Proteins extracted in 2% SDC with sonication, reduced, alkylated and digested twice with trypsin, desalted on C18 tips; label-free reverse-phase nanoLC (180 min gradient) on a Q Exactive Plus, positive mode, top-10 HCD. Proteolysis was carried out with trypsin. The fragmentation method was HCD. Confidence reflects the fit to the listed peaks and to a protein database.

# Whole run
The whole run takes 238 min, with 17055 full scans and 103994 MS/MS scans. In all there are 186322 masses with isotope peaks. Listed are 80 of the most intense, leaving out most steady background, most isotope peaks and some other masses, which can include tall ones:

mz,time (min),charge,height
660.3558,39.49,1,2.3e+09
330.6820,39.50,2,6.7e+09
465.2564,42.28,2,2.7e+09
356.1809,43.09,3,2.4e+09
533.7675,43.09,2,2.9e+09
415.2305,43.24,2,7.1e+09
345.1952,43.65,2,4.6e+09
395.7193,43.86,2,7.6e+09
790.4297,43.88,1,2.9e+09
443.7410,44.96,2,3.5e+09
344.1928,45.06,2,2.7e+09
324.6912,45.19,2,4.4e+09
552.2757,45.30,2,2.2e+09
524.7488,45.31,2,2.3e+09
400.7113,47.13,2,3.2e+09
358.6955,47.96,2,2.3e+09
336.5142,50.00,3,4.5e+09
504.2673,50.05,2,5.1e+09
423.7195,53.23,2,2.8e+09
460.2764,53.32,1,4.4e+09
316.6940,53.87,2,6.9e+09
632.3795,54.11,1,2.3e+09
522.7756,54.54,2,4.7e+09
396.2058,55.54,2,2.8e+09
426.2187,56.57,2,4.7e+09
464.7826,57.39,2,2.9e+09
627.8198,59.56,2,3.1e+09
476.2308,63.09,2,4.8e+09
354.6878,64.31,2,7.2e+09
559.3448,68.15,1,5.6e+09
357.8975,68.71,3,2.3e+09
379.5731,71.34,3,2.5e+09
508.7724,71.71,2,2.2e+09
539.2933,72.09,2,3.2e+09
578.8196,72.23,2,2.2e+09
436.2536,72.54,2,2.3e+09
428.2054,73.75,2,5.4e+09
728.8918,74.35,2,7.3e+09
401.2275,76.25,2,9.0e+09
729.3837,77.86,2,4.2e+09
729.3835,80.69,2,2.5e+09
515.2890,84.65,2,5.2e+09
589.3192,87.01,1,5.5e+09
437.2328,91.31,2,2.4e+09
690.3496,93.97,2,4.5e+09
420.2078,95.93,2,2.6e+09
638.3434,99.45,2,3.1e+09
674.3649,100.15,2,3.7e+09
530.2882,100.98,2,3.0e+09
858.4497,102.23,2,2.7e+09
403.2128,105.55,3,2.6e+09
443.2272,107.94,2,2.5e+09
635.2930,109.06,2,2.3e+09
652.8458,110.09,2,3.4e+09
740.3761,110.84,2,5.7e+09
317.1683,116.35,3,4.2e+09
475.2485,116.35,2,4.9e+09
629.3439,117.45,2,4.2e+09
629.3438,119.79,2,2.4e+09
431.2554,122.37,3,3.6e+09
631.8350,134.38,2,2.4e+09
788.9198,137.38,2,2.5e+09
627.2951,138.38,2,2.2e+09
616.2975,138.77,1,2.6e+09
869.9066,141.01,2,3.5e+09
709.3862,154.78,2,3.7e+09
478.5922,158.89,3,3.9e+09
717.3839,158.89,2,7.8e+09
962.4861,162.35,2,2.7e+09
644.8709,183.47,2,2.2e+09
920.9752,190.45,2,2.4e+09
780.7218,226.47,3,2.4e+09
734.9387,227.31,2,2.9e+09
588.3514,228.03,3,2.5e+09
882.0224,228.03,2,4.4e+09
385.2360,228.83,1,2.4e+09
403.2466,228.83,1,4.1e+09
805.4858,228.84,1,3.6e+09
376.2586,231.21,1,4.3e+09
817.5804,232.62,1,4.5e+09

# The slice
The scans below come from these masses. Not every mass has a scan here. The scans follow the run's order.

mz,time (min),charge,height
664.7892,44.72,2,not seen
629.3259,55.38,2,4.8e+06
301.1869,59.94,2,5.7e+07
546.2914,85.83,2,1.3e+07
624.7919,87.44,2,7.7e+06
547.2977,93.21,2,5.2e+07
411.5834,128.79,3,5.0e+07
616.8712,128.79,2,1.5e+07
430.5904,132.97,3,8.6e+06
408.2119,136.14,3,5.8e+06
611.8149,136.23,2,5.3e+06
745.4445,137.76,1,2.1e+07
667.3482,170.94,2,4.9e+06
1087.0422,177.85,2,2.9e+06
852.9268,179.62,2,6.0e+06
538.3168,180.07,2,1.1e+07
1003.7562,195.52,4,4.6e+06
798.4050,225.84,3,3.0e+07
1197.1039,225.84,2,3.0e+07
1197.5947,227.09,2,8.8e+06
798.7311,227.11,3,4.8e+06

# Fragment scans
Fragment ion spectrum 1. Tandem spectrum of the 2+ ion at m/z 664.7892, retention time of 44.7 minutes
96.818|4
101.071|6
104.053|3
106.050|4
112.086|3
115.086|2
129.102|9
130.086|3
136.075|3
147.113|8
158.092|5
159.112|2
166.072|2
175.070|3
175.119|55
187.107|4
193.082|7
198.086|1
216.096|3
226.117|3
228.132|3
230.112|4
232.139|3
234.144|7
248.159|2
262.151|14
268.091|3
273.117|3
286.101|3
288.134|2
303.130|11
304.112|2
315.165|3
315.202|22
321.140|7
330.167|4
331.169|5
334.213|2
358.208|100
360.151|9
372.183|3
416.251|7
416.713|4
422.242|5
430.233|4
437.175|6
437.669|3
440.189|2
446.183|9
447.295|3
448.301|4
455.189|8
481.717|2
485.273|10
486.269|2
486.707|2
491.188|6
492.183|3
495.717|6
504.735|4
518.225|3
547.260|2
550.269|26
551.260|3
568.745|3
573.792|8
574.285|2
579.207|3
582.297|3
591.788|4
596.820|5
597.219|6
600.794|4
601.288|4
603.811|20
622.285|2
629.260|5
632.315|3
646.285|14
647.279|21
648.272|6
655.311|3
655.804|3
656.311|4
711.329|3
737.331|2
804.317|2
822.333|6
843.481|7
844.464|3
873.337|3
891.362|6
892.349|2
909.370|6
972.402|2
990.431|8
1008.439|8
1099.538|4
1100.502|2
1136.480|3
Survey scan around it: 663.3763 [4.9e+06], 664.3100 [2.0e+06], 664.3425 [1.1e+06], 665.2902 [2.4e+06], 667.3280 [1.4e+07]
Annotation:
ion	m/z
y1+	106.050
y2+	193.082
y3+	321.140
b5+	597.219
b7+	822.333
b8+	909.370
b8++	455.189
b9+	1008.439
b10+	1136.480
b10++	568.745
y2-H2O+	175.070
y3-H2O+	303.130
y3-NH3+	304.112
b4-H2O+	492.183
b5-H2O+	579.207
b7-H2O+	804.317
b8-H2O+	891.362
b8-NH3+	892.349
b8-H2O++	446.183
b9-H2O+	990.431
b9-H2O++	495.717
a2+	230.112
immonium Q	101.071
Shortlist:
1. EQHDSPQSVQSS (confidence 0.99)

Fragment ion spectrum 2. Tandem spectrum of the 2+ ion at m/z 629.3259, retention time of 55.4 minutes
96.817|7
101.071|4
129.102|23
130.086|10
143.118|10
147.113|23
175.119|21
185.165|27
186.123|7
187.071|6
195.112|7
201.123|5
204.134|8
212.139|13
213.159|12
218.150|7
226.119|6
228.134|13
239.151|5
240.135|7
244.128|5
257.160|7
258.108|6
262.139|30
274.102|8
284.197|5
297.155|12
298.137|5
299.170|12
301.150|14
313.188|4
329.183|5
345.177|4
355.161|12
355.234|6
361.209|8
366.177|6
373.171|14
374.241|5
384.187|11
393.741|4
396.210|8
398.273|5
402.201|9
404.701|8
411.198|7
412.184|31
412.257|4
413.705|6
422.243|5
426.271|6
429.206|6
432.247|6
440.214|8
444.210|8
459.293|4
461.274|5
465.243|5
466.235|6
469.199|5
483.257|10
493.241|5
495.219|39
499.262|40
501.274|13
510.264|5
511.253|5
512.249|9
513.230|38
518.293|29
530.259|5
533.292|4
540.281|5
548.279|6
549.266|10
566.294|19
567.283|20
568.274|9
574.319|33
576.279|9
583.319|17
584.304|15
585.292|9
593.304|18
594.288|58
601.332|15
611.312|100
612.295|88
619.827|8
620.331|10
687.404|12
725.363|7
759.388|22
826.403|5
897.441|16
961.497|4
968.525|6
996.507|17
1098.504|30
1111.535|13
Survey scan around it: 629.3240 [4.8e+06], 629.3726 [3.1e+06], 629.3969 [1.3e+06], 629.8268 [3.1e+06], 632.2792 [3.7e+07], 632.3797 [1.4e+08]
Annotation:
ion	m/z
y1+	147.113
y2+	262.139
y3+	361.209
y4+	432.247
y5+	533.292
y7+	759.388
b4+	499.262
b6+	725.363
b7+	826.403
b7++	413.705
b8+	897.441
b9+	996.507
b10+	1111.535
y1-H2O+	129.102
y1-NH3+	130.086
y2-H2O+	244.128
y10-NH3++	585.292
b7-H2O++	404.701
Shortlist:
1. ARVD[Carbamidomethyl]PETAVDK (confidence 0.30)
2. [Carbamidomethyl]-ARVDPETAVDK (confidence 0.25)
3. anything else (confidence 0.45)

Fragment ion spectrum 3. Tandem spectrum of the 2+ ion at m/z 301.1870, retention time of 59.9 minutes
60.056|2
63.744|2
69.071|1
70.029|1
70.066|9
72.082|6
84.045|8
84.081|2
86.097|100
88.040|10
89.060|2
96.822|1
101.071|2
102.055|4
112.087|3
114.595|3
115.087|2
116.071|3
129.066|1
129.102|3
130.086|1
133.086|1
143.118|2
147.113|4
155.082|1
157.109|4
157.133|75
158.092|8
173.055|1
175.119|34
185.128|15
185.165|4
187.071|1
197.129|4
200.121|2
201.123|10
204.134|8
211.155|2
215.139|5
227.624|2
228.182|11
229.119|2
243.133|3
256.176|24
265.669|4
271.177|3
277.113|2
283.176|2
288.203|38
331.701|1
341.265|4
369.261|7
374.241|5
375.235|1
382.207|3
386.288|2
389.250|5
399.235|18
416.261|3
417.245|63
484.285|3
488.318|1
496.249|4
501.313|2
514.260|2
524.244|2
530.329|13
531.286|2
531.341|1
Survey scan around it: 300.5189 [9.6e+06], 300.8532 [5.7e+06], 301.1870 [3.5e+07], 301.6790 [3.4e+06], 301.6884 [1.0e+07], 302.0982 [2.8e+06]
Annotation:
ion	m/z
y1+	147.113
y2+	204.134
y4+	374.241
y6+	530.329
y6++	265.669
y1-H2O+	129.102
y1-NH3+	130.086
a2+	143.118
immonium V	72.082
immonium K-NH3	84.081
immonium L/I	86.097
Shortlist:
1. AVGGLGK (confidence 0.30)
2. anything else (confidence 0.70)

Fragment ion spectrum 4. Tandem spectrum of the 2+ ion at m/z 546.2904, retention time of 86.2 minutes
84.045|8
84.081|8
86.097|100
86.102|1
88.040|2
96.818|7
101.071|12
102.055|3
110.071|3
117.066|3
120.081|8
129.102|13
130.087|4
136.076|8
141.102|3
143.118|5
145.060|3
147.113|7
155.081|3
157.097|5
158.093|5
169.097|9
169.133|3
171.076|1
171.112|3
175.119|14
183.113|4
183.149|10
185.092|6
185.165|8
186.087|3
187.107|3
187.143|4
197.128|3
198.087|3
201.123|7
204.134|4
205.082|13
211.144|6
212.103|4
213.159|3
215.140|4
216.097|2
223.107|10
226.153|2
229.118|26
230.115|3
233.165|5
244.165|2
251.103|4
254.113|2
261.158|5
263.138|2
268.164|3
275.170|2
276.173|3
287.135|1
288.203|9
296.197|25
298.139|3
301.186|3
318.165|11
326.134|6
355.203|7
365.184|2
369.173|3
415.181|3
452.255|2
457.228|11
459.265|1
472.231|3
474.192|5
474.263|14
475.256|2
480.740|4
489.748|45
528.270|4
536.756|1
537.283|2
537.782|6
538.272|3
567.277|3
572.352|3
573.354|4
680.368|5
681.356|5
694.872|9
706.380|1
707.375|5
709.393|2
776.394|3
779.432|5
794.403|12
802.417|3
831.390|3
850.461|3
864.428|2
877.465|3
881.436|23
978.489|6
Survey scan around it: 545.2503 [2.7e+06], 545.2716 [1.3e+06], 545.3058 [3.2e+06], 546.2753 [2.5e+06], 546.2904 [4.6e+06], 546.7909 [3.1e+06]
Annotation:
ion	m/z
y1+	147.113
y2+	244.165
y3+	301.186
y7+	707.375
y8+	794.403
y9+	881.436
y10+	978.489
y10++	489.748
b2+	211.144
y1-H2O+	129.102
y1-NH3+	130.087
y2-H2O+	226.153
y8-H2O+	776.394
y10-H2O++	480.740
a2+	183.149
parent-H2O++	537.283
parent-NH3++	537.782
immonium K-NH3	84.081
immonium L/I	86.097
immonium F	120.081
Shortlist:
1. LPSSGTFTGPK (confidence 0.99)

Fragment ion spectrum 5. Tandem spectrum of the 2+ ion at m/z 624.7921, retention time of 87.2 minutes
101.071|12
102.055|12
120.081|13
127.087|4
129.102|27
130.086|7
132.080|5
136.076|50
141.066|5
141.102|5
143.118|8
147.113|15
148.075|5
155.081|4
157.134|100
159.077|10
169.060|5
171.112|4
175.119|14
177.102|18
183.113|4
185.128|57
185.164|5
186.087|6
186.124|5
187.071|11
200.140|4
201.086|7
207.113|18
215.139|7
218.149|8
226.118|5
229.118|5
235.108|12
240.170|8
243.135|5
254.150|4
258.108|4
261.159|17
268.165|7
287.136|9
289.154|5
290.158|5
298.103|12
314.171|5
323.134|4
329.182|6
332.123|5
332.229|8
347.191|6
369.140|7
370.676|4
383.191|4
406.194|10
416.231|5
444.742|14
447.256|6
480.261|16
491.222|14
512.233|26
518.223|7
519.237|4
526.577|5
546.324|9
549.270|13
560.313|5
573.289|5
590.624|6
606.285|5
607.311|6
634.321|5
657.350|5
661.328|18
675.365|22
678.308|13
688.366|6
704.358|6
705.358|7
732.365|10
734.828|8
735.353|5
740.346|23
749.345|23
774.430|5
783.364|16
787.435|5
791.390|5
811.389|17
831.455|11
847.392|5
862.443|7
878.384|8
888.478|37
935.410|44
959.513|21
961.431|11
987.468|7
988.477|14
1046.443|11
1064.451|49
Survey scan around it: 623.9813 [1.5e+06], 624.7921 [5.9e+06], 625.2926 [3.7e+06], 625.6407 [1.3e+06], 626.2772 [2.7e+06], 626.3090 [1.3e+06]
Annotation:
ion	m/z
y1+	147.113
y2+	218.149
y3+	347.191
y4+	549.270
y5+	678.308
y6+	749.345
y7+	878.384
y8+	935.410
y9+	1064.451
b2+	185.128
b3+	314.171
y1-H2O+	129.102
y1-NH3+	130.086
y2-H2O+	200.140
y3-H2O+	329.182
y9-H2O+	1046.443
a2+	157.134
int. GEA	258.108
immonium E	102.055
Shortlist:
1. ALEGEAEW[Oxidation]EAK (confidence 0.90)

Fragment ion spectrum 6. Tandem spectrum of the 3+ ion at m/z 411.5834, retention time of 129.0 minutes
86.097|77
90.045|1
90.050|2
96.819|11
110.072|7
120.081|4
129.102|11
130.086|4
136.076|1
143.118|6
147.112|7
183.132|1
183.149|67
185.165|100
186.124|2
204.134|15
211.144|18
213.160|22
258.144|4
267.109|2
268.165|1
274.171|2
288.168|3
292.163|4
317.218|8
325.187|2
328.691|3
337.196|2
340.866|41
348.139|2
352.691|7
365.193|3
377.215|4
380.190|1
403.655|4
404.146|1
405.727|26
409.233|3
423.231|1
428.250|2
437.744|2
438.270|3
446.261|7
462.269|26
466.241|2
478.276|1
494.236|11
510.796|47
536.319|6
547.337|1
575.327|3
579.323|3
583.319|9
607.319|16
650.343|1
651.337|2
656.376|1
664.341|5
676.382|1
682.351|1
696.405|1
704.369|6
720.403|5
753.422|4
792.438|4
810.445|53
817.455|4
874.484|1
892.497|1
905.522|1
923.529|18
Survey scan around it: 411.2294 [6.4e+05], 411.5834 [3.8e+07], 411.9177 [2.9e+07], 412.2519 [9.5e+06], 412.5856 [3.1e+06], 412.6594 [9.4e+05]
Annotation:
ion	m/z
y1+	147.112
y2+	204.134
y3+	317.218
y4+	446.261
y5+	583.319
y5++	292.163
y6+	696.405
y7+	753.422
y7++	377.215
y8+	810.445
y8++	405.727
y9+	923.529
y9++	462.269
y10++	510.796
y10+++	340.866
b2+	213.160
y1-H2O+	129.102
y1-NH3+	130.086
y2-H2O+	186.124
y4-H2O+	428.250
y8-H2O+	792.438
y9-H2O+	905.522
a2+	185.165
int. IP-CO	183.149
int. IP	211.144
int. HE	267.109
int. PLG	268.165
int. PLGG	325.187
int. GGLH	365.193
int. LHE	380.190
int. PLGGL	438.270
int. PLGGLH	575.327
immonium L/I	86.097
immonium H	110.072
Shortlist:
1. VIPLGGLHEIGK (confidence 0.99)

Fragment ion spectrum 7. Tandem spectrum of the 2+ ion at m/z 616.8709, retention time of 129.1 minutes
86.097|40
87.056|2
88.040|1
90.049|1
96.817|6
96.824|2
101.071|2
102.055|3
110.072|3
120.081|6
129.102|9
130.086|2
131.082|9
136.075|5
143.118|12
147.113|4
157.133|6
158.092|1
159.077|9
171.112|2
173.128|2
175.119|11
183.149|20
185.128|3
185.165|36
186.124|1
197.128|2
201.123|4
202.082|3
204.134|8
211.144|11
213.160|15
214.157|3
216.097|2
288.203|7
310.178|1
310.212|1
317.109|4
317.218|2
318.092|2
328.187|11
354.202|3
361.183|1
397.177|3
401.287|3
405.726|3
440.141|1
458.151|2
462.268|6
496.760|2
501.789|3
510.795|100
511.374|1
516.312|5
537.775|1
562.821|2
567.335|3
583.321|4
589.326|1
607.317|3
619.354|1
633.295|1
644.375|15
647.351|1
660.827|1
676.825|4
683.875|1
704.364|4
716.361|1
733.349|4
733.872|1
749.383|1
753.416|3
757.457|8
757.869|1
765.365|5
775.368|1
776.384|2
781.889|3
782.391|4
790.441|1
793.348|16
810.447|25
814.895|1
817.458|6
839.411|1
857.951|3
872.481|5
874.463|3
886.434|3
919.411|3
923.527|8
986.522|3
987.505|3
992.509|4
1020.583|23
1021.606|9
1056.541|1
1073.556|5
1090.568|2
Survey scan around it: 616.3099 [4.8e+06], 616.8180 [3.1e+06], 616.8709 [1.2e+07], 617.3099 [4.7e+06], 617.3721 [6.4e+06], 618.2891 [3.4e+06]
The same neutral mass as scan 6, in a different charge state and at about the same time. Shared peaks include that scan's y3+, y5+, y7+, y8+, y8++, y9+, y9++ and y10++.
Annotation:
ion	m/z
y1+	147.113
y2+	204.134
y3+	317.218
y5+	583.321
y7+	753.416
y8+	810.447
y8++	405.726
y9+	923.527
y9++	462.268
y10+	1020.583
y10++	510.795
y11++	567.335
b2+	213.160
b3+	310.212
y1-H2O+	129.102
y1-NH3+	130.086
y2-H2O+	186.124
y10-H2O++	501.789
a2+	185.165
int. LG-CO	143.118
int. LG	171.112
int. IP-CO	183.149
int. IP	211.144
immonium L/I	86.097
immonium E	102.055
immonium H	110.072
Shortlist:
1. VIPLGGLHEIGK (confidence 0.99)
Further peaks fit a co-eluting peptide: SASNDIQDIIR (2+, m/z 616.32): b2+ 159.077, y1+ 175.119, y2+ 288.203, y3+ 401.287, y4+ 516.312, y5+ 644.375, y6+ 757.457, y7+ 872.481, y8+ 986.522, y9+ 1073.556

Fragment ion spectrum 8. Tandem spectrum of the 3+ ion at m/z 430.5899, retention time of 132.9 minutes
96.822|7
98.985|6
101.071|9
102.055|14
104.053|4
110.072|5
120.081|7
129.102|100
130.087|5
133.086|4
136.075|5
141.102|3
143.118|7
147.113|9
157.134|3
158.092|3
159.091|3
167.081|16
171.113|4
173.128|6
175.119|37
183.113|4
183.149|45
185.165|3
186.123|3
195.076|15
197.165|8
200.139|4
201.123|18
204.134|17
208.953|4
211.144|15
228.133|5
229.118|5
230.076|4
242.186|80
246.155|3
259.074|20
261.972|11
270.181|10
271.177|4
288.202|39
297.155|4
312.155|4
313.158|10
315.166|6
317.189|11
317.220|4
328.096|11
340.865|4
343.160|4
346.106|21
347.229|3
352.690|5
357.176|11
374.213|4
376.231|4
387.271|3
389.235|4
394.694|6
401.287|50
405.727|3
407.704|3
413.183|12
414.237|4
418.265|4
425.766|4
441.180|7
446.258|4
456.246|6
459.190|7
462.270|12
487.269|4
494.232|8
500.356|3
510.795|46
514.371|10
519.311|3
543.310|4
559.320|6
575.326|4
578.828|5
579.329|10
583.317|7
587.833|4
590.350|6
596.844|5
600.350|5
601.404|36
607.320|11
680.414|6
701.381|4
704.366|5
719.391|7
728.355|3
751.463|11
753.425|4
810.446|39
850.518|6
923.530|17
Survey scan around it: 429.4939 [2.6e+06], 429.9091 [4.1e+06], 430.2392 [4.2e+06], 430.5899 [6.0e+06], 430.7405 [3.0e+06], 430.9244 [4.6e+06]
Compared with scan 6, this peptide measures about 57.02 Da heavier. The peaks in common include that scan's y5+, y7+, y8+, y8++, y9+, y9++, y10++ and y10+++. Moved by the same mass: that scan's b2+ to 270.181.
Annotation:
ion	m/z
y1+	147.113
y2+	204.134
y3+	317.220
y4+	446.258
y5+	583.317
y7+	753.425
y8+	810.446
y8++	405.727
y9+	923.530
y9++	462.270
y10++	510.795
y10+++	340.865
b2+	270.181
y1-NH3+	130.087
y2-H2O+	186.123
a1+	129.102
a2+	242.186
int. LGG	228.133
int. PLGGLH	575.326
immonium E	102.055
immonium H	110.072
Shortlist:
1. [Carbamidomethyl]-VIPLGGLHEIGK (confidence 0.55)
2. anything else (confidence 0.45)

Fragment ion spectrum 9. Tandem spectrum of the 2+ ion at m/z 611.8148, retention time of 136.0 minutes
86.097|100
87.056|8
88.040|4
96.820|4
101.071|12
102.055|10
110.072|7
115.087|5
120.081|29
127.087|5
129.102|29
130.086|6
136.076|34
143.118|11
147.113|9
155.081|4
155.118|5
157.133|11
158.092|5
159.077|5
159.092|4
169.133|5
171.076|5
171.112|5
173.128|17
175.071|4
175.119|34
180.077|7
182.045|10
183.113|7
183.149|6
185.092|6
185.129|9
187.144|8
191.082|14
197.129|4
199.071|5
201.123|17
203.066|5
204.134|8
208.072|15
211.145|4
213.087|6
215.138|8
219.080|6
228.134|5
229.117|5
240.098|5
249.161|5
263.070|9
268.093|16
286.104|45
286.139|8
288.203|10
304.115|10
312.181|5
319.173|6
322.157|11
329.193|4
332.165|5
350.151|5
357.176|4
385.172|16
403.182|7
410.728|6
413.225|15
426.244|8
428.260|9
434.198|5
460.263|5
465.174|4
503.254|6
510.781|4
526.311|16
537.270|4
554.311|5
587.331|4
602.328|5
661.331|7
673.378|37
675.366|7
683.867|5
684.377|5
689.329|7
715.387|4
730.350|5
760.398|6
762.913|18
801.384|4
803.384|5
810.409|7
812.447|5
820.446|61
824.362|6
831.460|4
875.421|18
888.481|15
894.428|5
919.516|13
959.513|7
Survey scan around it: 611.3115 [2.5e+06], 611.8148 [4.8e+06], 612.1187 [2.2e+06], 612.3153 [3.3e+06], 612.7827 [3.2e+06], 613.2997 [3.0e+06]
Annotation:
ion	m/z
y1+	175.119
y2+	312.181
y3+	413.225
y4+	526.311
y5+	673.378
y6+	820.446
y6++	410.728
y7+	919.516
y7++	460.263
y8++	510.781
b2+	203.066
b3+	304.115
b4+	403.182
b7+	810.409
y1-NH3+	158.092
b3-H2O+	286.104
b4-H2O+	385.172
a1+	88.040
a2+	175.071
int. TV-CO	173.128
int. TV-H2O	183.113
int. IT-CO	187.144
int. IT-H2O	197.129
int. TV	201.123
int. IT	215.138
immonium L/I	86.097
immonium H	110.072
immonium F	120.081
Shortlist:
1. DSTVFFITHR (confidence 0.99)

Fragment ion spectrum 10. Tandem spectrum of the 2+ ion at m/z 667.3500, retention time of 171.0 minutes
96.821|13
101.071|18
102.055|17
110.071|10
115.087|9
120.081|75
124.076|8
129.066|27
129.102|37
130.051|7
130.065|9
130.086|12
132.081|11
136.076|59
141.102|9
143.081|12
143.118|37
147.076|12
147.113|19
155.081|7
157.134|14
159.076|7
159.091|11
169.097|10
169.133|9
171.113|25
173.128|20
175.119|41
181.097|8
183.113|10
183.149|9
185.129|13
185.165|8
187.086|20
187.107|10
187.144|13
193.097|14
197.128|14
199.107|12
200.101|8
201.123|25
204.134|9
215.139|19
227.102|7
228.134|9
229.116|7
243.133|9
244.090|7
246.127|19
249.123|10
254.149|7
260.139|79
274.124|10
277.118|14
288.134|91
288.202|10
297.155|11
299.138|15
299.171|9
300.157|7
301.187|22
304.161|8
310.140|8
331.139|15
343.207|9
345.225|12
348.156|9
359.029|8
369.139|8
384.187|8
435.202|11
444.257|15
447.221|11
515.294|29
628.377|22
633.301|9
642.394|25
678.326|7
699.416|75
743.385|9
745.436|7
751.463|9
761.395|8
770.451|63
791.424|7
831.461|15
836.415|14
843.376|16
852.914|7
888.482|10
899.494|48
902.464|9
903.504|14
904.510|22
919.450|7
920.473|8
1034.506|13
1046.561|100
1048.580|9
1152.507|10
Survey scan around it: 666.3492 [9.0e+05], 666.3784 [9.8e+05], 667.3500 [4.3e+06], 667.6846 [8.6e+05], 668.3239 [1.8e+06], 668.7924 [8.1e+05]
Annotation:
ion	m/z
y1+	175.119
y2+	288.202
y3+	345.225
y6+	642.394
y7+	699.416
y8+	770.451
y9+	899.494
y10+	1046.561
b2+	288.134
b3+	435.202
a2+	260.139
int. FEA	348.156
immonium E	102.055
immonium F	120.081
immonium W	159.091
Shortlist:
1. TWFEAGPSIGLR (confidence 0.99)

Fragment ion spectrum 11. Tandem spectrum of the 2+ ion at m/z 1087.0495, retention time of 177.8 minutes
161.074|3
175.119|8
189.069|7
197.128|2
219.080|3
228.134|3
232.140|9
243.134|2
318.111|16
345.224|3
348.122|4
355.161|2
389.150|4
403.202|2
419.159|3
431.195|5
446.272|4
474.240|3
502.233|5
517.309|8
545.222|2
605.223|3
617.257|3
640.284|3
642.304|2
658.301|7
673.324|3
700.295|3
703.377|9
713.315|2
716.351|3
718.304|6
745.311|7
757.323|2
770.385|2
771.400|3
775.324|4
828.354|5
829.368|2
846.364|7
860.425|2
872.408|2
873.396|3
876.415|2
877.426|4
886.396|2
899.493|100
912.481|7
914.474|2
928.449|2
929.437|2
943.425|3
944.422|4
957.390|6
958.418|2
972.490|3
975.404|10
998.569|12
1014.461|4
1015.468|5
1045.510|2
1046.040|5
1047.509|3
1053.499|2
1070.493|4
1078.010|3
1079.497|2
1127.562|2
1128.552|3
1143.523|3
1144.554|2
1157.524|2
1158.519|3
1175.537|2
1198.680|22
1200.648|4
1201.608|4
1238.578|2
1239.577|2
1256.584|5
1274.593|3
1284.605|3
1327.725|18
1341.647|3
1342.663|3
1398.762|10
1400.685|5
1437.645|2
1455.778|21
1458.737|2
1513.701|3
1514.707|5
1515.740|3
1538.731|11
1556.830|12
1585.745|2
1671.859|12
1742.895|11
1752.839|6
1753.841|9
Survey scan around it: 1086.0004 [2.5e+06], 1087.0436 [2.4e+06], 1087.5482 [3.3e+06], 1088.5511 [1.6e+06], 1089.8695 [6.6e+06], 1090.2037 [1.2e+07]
Annotation:
ion	m/z
y1+	175.119
y2+	232.140
y3+	345.224
y4+	446.272
y5+	517.309
y7+	703.377
y13+	1327.725
y14+	1398.762
y15+	1455.778
y16+	1556.830
y17+	1671.859
y18+	1742.895
b2+	189.069
b3+	318.111
b4+	431.195
b5+	502.233
b6+	617.257
b7+	718.304
b8+	775.324
b9+	846.364
b7-H2O+	700.295
b8-H2O+	757.323
b9-H2O+	828.354
a2+	161.074
a4+	403.202
a5+	474.240
Shortlist:
1. GMEIADTGAP[Oxidation]ISVP[Oxidation]VGEATLGR (confidence 0.40)
2. anything else (confidence 0.60)

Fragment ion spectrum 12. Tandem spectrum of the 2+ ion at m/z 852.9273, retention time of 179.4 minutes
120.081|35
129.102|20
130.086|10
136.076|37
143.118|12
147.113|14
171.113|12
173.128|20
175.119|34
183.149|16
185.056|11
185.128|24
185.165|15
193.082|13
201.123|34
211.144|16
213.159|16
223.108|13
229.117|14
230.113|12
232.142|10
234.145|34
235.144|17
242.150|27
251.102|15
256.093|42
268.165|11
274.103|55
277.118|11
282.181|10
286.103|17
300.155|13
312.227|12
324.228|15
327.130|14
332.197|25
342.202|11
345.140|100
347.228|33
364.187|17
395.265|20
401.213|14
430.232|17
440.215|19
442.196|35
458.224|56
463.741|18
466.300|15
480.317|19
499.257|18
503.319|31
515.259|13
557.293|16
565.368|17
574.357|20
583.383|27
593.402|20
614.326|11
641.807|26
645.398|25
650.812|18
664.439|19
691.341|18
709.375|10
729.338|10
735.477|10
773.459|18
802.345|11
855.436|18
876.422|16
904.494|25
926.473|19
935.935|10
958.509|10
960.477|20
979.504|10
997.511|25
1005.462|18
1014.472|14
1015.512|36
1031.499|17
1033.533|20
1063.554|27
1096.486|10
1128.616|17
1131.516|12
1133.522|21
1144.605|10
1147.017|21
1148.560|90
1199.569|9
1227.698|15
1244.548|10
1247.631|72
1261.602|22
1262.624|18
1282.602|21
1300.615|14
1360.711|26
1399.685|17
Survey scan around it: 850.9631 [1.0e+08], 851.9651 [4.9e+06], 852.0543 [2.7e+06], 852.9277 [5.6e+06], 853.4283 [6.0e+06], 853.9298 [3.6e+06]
Annotation:
ion	m/z
y1+	147.113
y2+	234.145
y3+	347.228
y5+	503.319
y6+	574.357
y7+	645.398
y8+	773.459
y9+	904.494
y10+	1033.533
y11+	1148.560
y12+	1247.631
y13+	1360.711
b3+	274.103
b4+	345.140
b5+	458.224
b6+	557.293
y1-H2O+	129.102
y1-NH3+	130.086
b2-H2O+	185.056
b3-H2O+	256.093
b4-H2O+	327.130
b5-H2O+	440.215
a5+	430.232
int. SAA	230.113
Shortlist:
1. DSAALVDEMQAAGVISK (confidence 0.99)
Further peaks fit a co-eluting peptide: IAFLQQEFDVNPER (2+, m/z 853.43): y1+ 175.119, b2+ 185.128, b3+ 332.197, y3+ 401.213, y4+ 515.259, y5+ 614.326, y7+ 876.422, y8+ 1005.462, y9+ 1133.522

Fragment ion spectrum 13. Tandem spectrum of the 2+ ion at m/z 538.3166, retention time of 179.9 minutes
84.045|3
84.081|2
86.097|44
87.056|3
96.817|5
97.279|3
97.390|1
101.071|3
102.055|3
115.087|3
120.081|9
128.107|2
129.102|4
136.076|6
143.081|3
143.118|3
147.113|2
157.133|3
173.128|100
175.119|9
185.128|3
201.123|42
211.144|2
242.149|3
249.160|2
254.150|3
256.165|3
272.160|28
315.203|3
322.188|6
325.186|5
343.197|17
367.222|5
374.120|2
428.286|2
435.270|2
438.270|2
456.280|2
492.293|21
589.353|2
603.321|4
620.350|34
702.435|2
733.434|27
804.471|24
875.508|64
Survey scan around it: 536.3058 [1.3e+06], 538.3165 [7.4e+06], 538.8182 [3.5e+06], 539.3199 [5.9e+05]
Annotation:
ion	m/z
y1+	175.119
y2+	322.188
y3+	435.270
y4+	492.293
y5+	620.350
y6+	733.434
y6++	367.222
y7+	804.471
y8+	875.508
b2+	201.123
b3+	272.160
b4+	343.197
b5+	456.280
y5-NH3+	603.321
b3-H2O+	254.150
b4-H2O+	325.186
b5-H2O+	438.270
a2+	173.128
a4+	315.203
a5+	428.286
int. AA-CO	115.087
int. AA	143.081
int. IA-CO	157.133
int. IA	185.128
int. IQ	242.149
int. IAA	256.165
immonium Q-NH3	84.045
immonium L/I	86.097
immonium Q	101.071
immonium F	120.081
Shortlist:
1. SIAAIQGLFR (confidence 0.99)

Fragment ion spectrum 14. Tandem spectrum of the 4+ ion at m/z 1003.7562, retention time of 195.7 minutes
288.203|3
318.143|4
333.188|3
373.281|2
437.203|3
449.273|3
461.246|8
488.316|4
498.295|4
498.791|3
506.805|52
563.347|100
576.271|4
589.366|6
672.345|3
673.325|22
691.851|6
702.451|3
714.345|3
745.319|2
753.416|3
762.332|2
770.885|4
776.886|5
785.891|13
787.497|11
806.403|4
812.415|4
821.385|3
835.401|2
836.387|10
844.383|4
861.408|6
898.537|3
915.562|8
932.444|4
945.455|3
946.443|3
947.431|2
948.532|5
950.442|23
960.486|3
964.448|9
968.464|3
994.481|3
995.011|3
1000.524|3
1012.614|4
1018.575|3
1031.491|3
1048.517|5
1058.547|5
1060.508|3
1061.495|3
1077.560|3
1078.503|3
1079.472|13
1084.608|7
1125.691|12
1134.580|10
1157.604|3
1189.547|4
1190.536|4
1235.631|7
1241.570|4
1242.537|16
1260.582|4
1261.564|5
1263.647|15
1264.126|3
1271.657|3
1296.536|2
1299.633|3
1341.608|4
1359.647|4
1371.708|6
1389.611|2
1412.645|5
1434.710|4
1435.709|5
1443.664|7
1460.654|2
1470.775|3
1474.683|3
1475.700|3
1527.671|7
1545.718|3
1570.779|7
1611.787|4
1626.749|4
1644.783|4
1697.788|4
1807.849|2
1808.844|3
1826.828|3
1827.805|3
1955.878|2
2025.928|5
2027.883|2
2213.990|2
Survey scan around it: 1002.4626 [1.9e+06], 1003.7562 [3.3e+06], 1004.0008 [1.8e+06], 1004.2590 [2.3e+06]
Annotation: no assignments
Shortlist: unassigned

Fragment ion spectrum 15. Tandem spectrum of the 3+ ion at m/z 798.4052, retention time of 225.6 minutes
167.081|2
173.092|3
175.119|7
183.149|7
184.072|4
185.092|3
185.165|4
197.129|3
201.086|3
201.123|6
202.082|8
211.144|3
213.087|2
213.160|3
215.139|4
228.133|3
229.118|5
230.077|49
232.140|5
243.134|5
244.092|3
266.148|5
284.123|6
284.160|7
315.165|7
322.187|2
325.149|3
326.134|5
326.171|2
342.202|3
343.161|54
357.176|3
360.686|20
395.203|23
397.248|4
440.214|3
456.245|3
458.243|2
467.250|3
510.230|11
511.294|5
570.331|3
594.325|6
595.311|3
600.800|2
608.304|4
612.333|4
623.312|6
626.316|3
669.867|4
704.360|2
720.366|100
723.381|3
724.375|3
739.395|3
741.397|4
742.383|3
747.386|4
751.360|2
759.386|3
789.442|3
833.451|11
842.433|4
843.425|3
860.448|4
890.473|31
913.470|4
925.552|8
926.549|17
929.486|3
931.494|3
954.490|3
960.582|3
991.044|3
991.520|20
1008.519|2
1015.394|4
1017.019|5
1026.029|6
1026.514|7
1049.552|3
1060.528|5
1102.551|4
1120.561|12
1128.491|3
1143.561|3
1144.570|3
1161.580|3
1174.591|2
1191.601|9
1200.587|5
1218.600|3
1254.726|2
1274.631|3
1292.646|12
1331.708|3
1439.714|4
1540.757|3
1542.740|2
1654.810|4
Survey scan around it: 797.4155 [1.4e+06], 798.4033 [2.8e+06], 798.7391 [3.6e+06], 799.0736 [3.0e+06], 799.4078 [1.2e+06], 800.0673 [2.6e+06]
Annotation:
ion	m/z
y1+	175.119
y2+	232.140
y3+	395.203
y4+	510.230
y5+	623.312
y6+	720.366
y6++	360.686
y7+	833.451
y8+	890.473
y9+	991.520
y10+	1120.561
y11+	1191.601
y12+	1292.646
y13+	1439.714
y14+	1540.757
y15+	1654.810
y19++	1026.029
b2+	230.077
b3+	343.161
b4+	440.214
b6+	626.316
b7+	739.395
b9+	954.490
y10-H2O+	1102.551
y12-H2O+	1274.631
y19-H2O++	1017.019
b3-H2O+	325.149
b3-NH3+	326.134
b6-H2O+	608.304
b15-H2O+	1542.740
a2+	202.082
a3+	315.165
int. PS-H2O	167.081
int. TA	173.092
int. IP-CO	183.149
int. PS	185.092
int. VL-CO	185.165
int. AE	201.086
int. DI-CO	201.123
int. IP	211.144
int. VL	213.160
int. LN	228.133
int. DI	229.118
int. PSV-H2O	266.148
int. PSV	284.160
int. DIP	326.171
int. PSVLNT	612.333
Shortlist:
1. NDIPSVLNTFTAETGLPIDYGR (confidence 0.99)

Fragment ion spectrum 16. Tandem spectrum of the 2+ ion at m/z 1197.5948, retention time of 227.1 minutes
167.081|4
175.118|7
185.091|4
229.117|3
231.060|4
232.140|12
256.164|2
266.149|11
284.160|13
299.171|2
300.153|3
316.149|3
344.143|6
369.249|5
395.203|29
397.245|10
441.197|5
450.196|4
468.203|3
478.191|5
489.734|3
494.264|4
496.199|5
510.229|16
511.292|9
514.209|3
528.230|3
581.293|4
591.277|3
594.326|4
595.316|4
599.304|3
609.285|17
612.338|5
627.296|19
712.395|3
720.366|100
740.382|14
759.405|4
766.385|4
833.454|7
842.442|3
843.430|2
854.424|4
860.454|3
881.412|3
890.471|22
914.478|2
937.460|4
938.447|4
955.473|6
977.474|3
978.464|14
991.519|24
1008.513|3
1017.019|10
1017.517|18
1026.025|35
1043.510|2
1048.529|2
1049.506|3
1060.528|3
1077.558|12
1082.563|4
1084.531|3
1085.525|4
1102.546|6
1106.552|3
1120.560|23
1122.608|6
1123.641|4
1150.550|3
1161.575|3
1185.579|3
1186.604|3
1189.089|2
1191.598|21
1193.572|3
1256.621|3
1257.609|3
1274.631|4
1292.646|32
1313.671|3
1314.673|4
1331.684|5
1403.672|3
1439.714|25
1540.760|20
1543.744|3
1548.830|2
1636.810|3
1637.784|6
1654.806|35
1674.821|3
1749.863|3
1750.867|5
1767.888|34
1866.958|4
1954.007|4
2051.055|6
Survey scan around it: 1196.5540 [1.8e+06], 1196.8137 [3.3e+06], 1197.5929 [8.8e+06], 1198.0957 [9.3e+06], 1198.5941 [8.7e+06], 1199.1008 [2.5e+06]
Against scan 15, this peptide measures about 0.98 Da heavier. Shared peaks include scan 15's y9+, y10+, y11+, y12+, y13+, y14+, y15+ and y19++. Shifted by that mass: scan 15's b2+ to 231.060, b3+ to 344.143, b4+ to 441.197, b6+ to 627.296, b7+ to 740.382.
Annotation:
ion	m/z
y1+	175.118
y2+	232.140
y3+	395.203
y4+	510.229
y6+	720.366
y7+	833.454
y8+	890.471
y9+	991.519
y10+	1120.560
y11+	1191.598
y12+	1292.646
y13+	1439.714
y14+	1540.760
y15+	1654.806
y16+	1767.888
y17+	1866.958
y19+	2051.055
y19++	1026.025
y20++	1082.563
b2+	231.060
b3+	344.143
b4+	441.197
b5+	528.230
b6+	627.296
b7+	740.382
b8+	854.424
b9+	955.473
b10+	1102.546
b12+	1274.631
b13+	1403.672
b16+	1674.821
y15-NH3+	1637.784
y16-H2O+	1749.863
y16-NH3+	1750.867
y19-H2O++	1017.019
y19-NH3++	1017.517
b6-H2O+	609.285
b9-H2O+	937.460
b9-NH3+	938.447
b10-H2O+	1084.531
b11-H2O+	1185.579
b12-H2O+	1256.621
a3+	316.149
a6+	599.304
parent-NH3++	1189.089
int. PS-H2O	167.081
int. PS	185.091
int. DI	229.117
int. PSV-H2O	266.149
int. PSV	284.160
int. IPSV	397.245
int. PSVLNT	612.338
b10-H2O+ iso1	1085.525
Shortlist:
1. N[Deamidated]DIPSVLNTFTAETGLPIDYGR (confidence 0.99)

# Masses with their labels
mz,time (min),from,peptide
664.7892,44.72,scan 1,EQHDSPQSVQSS
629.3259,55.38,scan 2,ARVD[Carbamidomethyl]PETAVDK (only a guess)
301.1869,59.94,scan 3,AVGGLGK (only a guess)
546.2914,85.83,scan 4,LPSSGTFTGPK
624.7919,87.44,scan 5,ALEGEAEW[Oxidation]EAK
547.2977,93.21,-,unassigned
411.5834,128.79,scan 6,VIPLGGLHEIGK
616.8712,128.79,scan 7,VIPLGGLHEIGK
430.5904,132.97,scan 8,[Carbamidomethyl]-VIPLGGLHEIGK (uncertain)
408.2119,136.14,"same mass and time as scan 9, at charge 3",DSTVFFITHR
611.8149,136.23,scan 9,DSTVFFITHR
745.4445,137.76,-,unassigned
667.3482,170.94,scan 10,TWFEAGPSIGLR
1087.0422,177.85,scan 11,GMEIADTGAP[Oxidation]ISVP[Oxidation]VGEATLGR (only a guess)
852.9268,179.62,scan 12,DSAALVDEMQAAGVISK
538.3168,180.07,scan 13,SIAAIQGLFR
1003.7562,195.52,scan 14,unassigned
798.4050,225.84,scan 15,NDIPSVLNTFTAETGLPIDYGR
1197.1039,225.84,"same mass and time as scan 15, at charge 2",NDIPSVLNTFTAETGLPIDYGR
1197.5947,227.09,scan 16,N[Deamidated]DIPSVLNTFTAETGLPIDYGR
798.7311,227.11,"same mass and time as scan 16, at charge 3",N[Deamidated]DIPSVLNTFTAETGLPIDYGR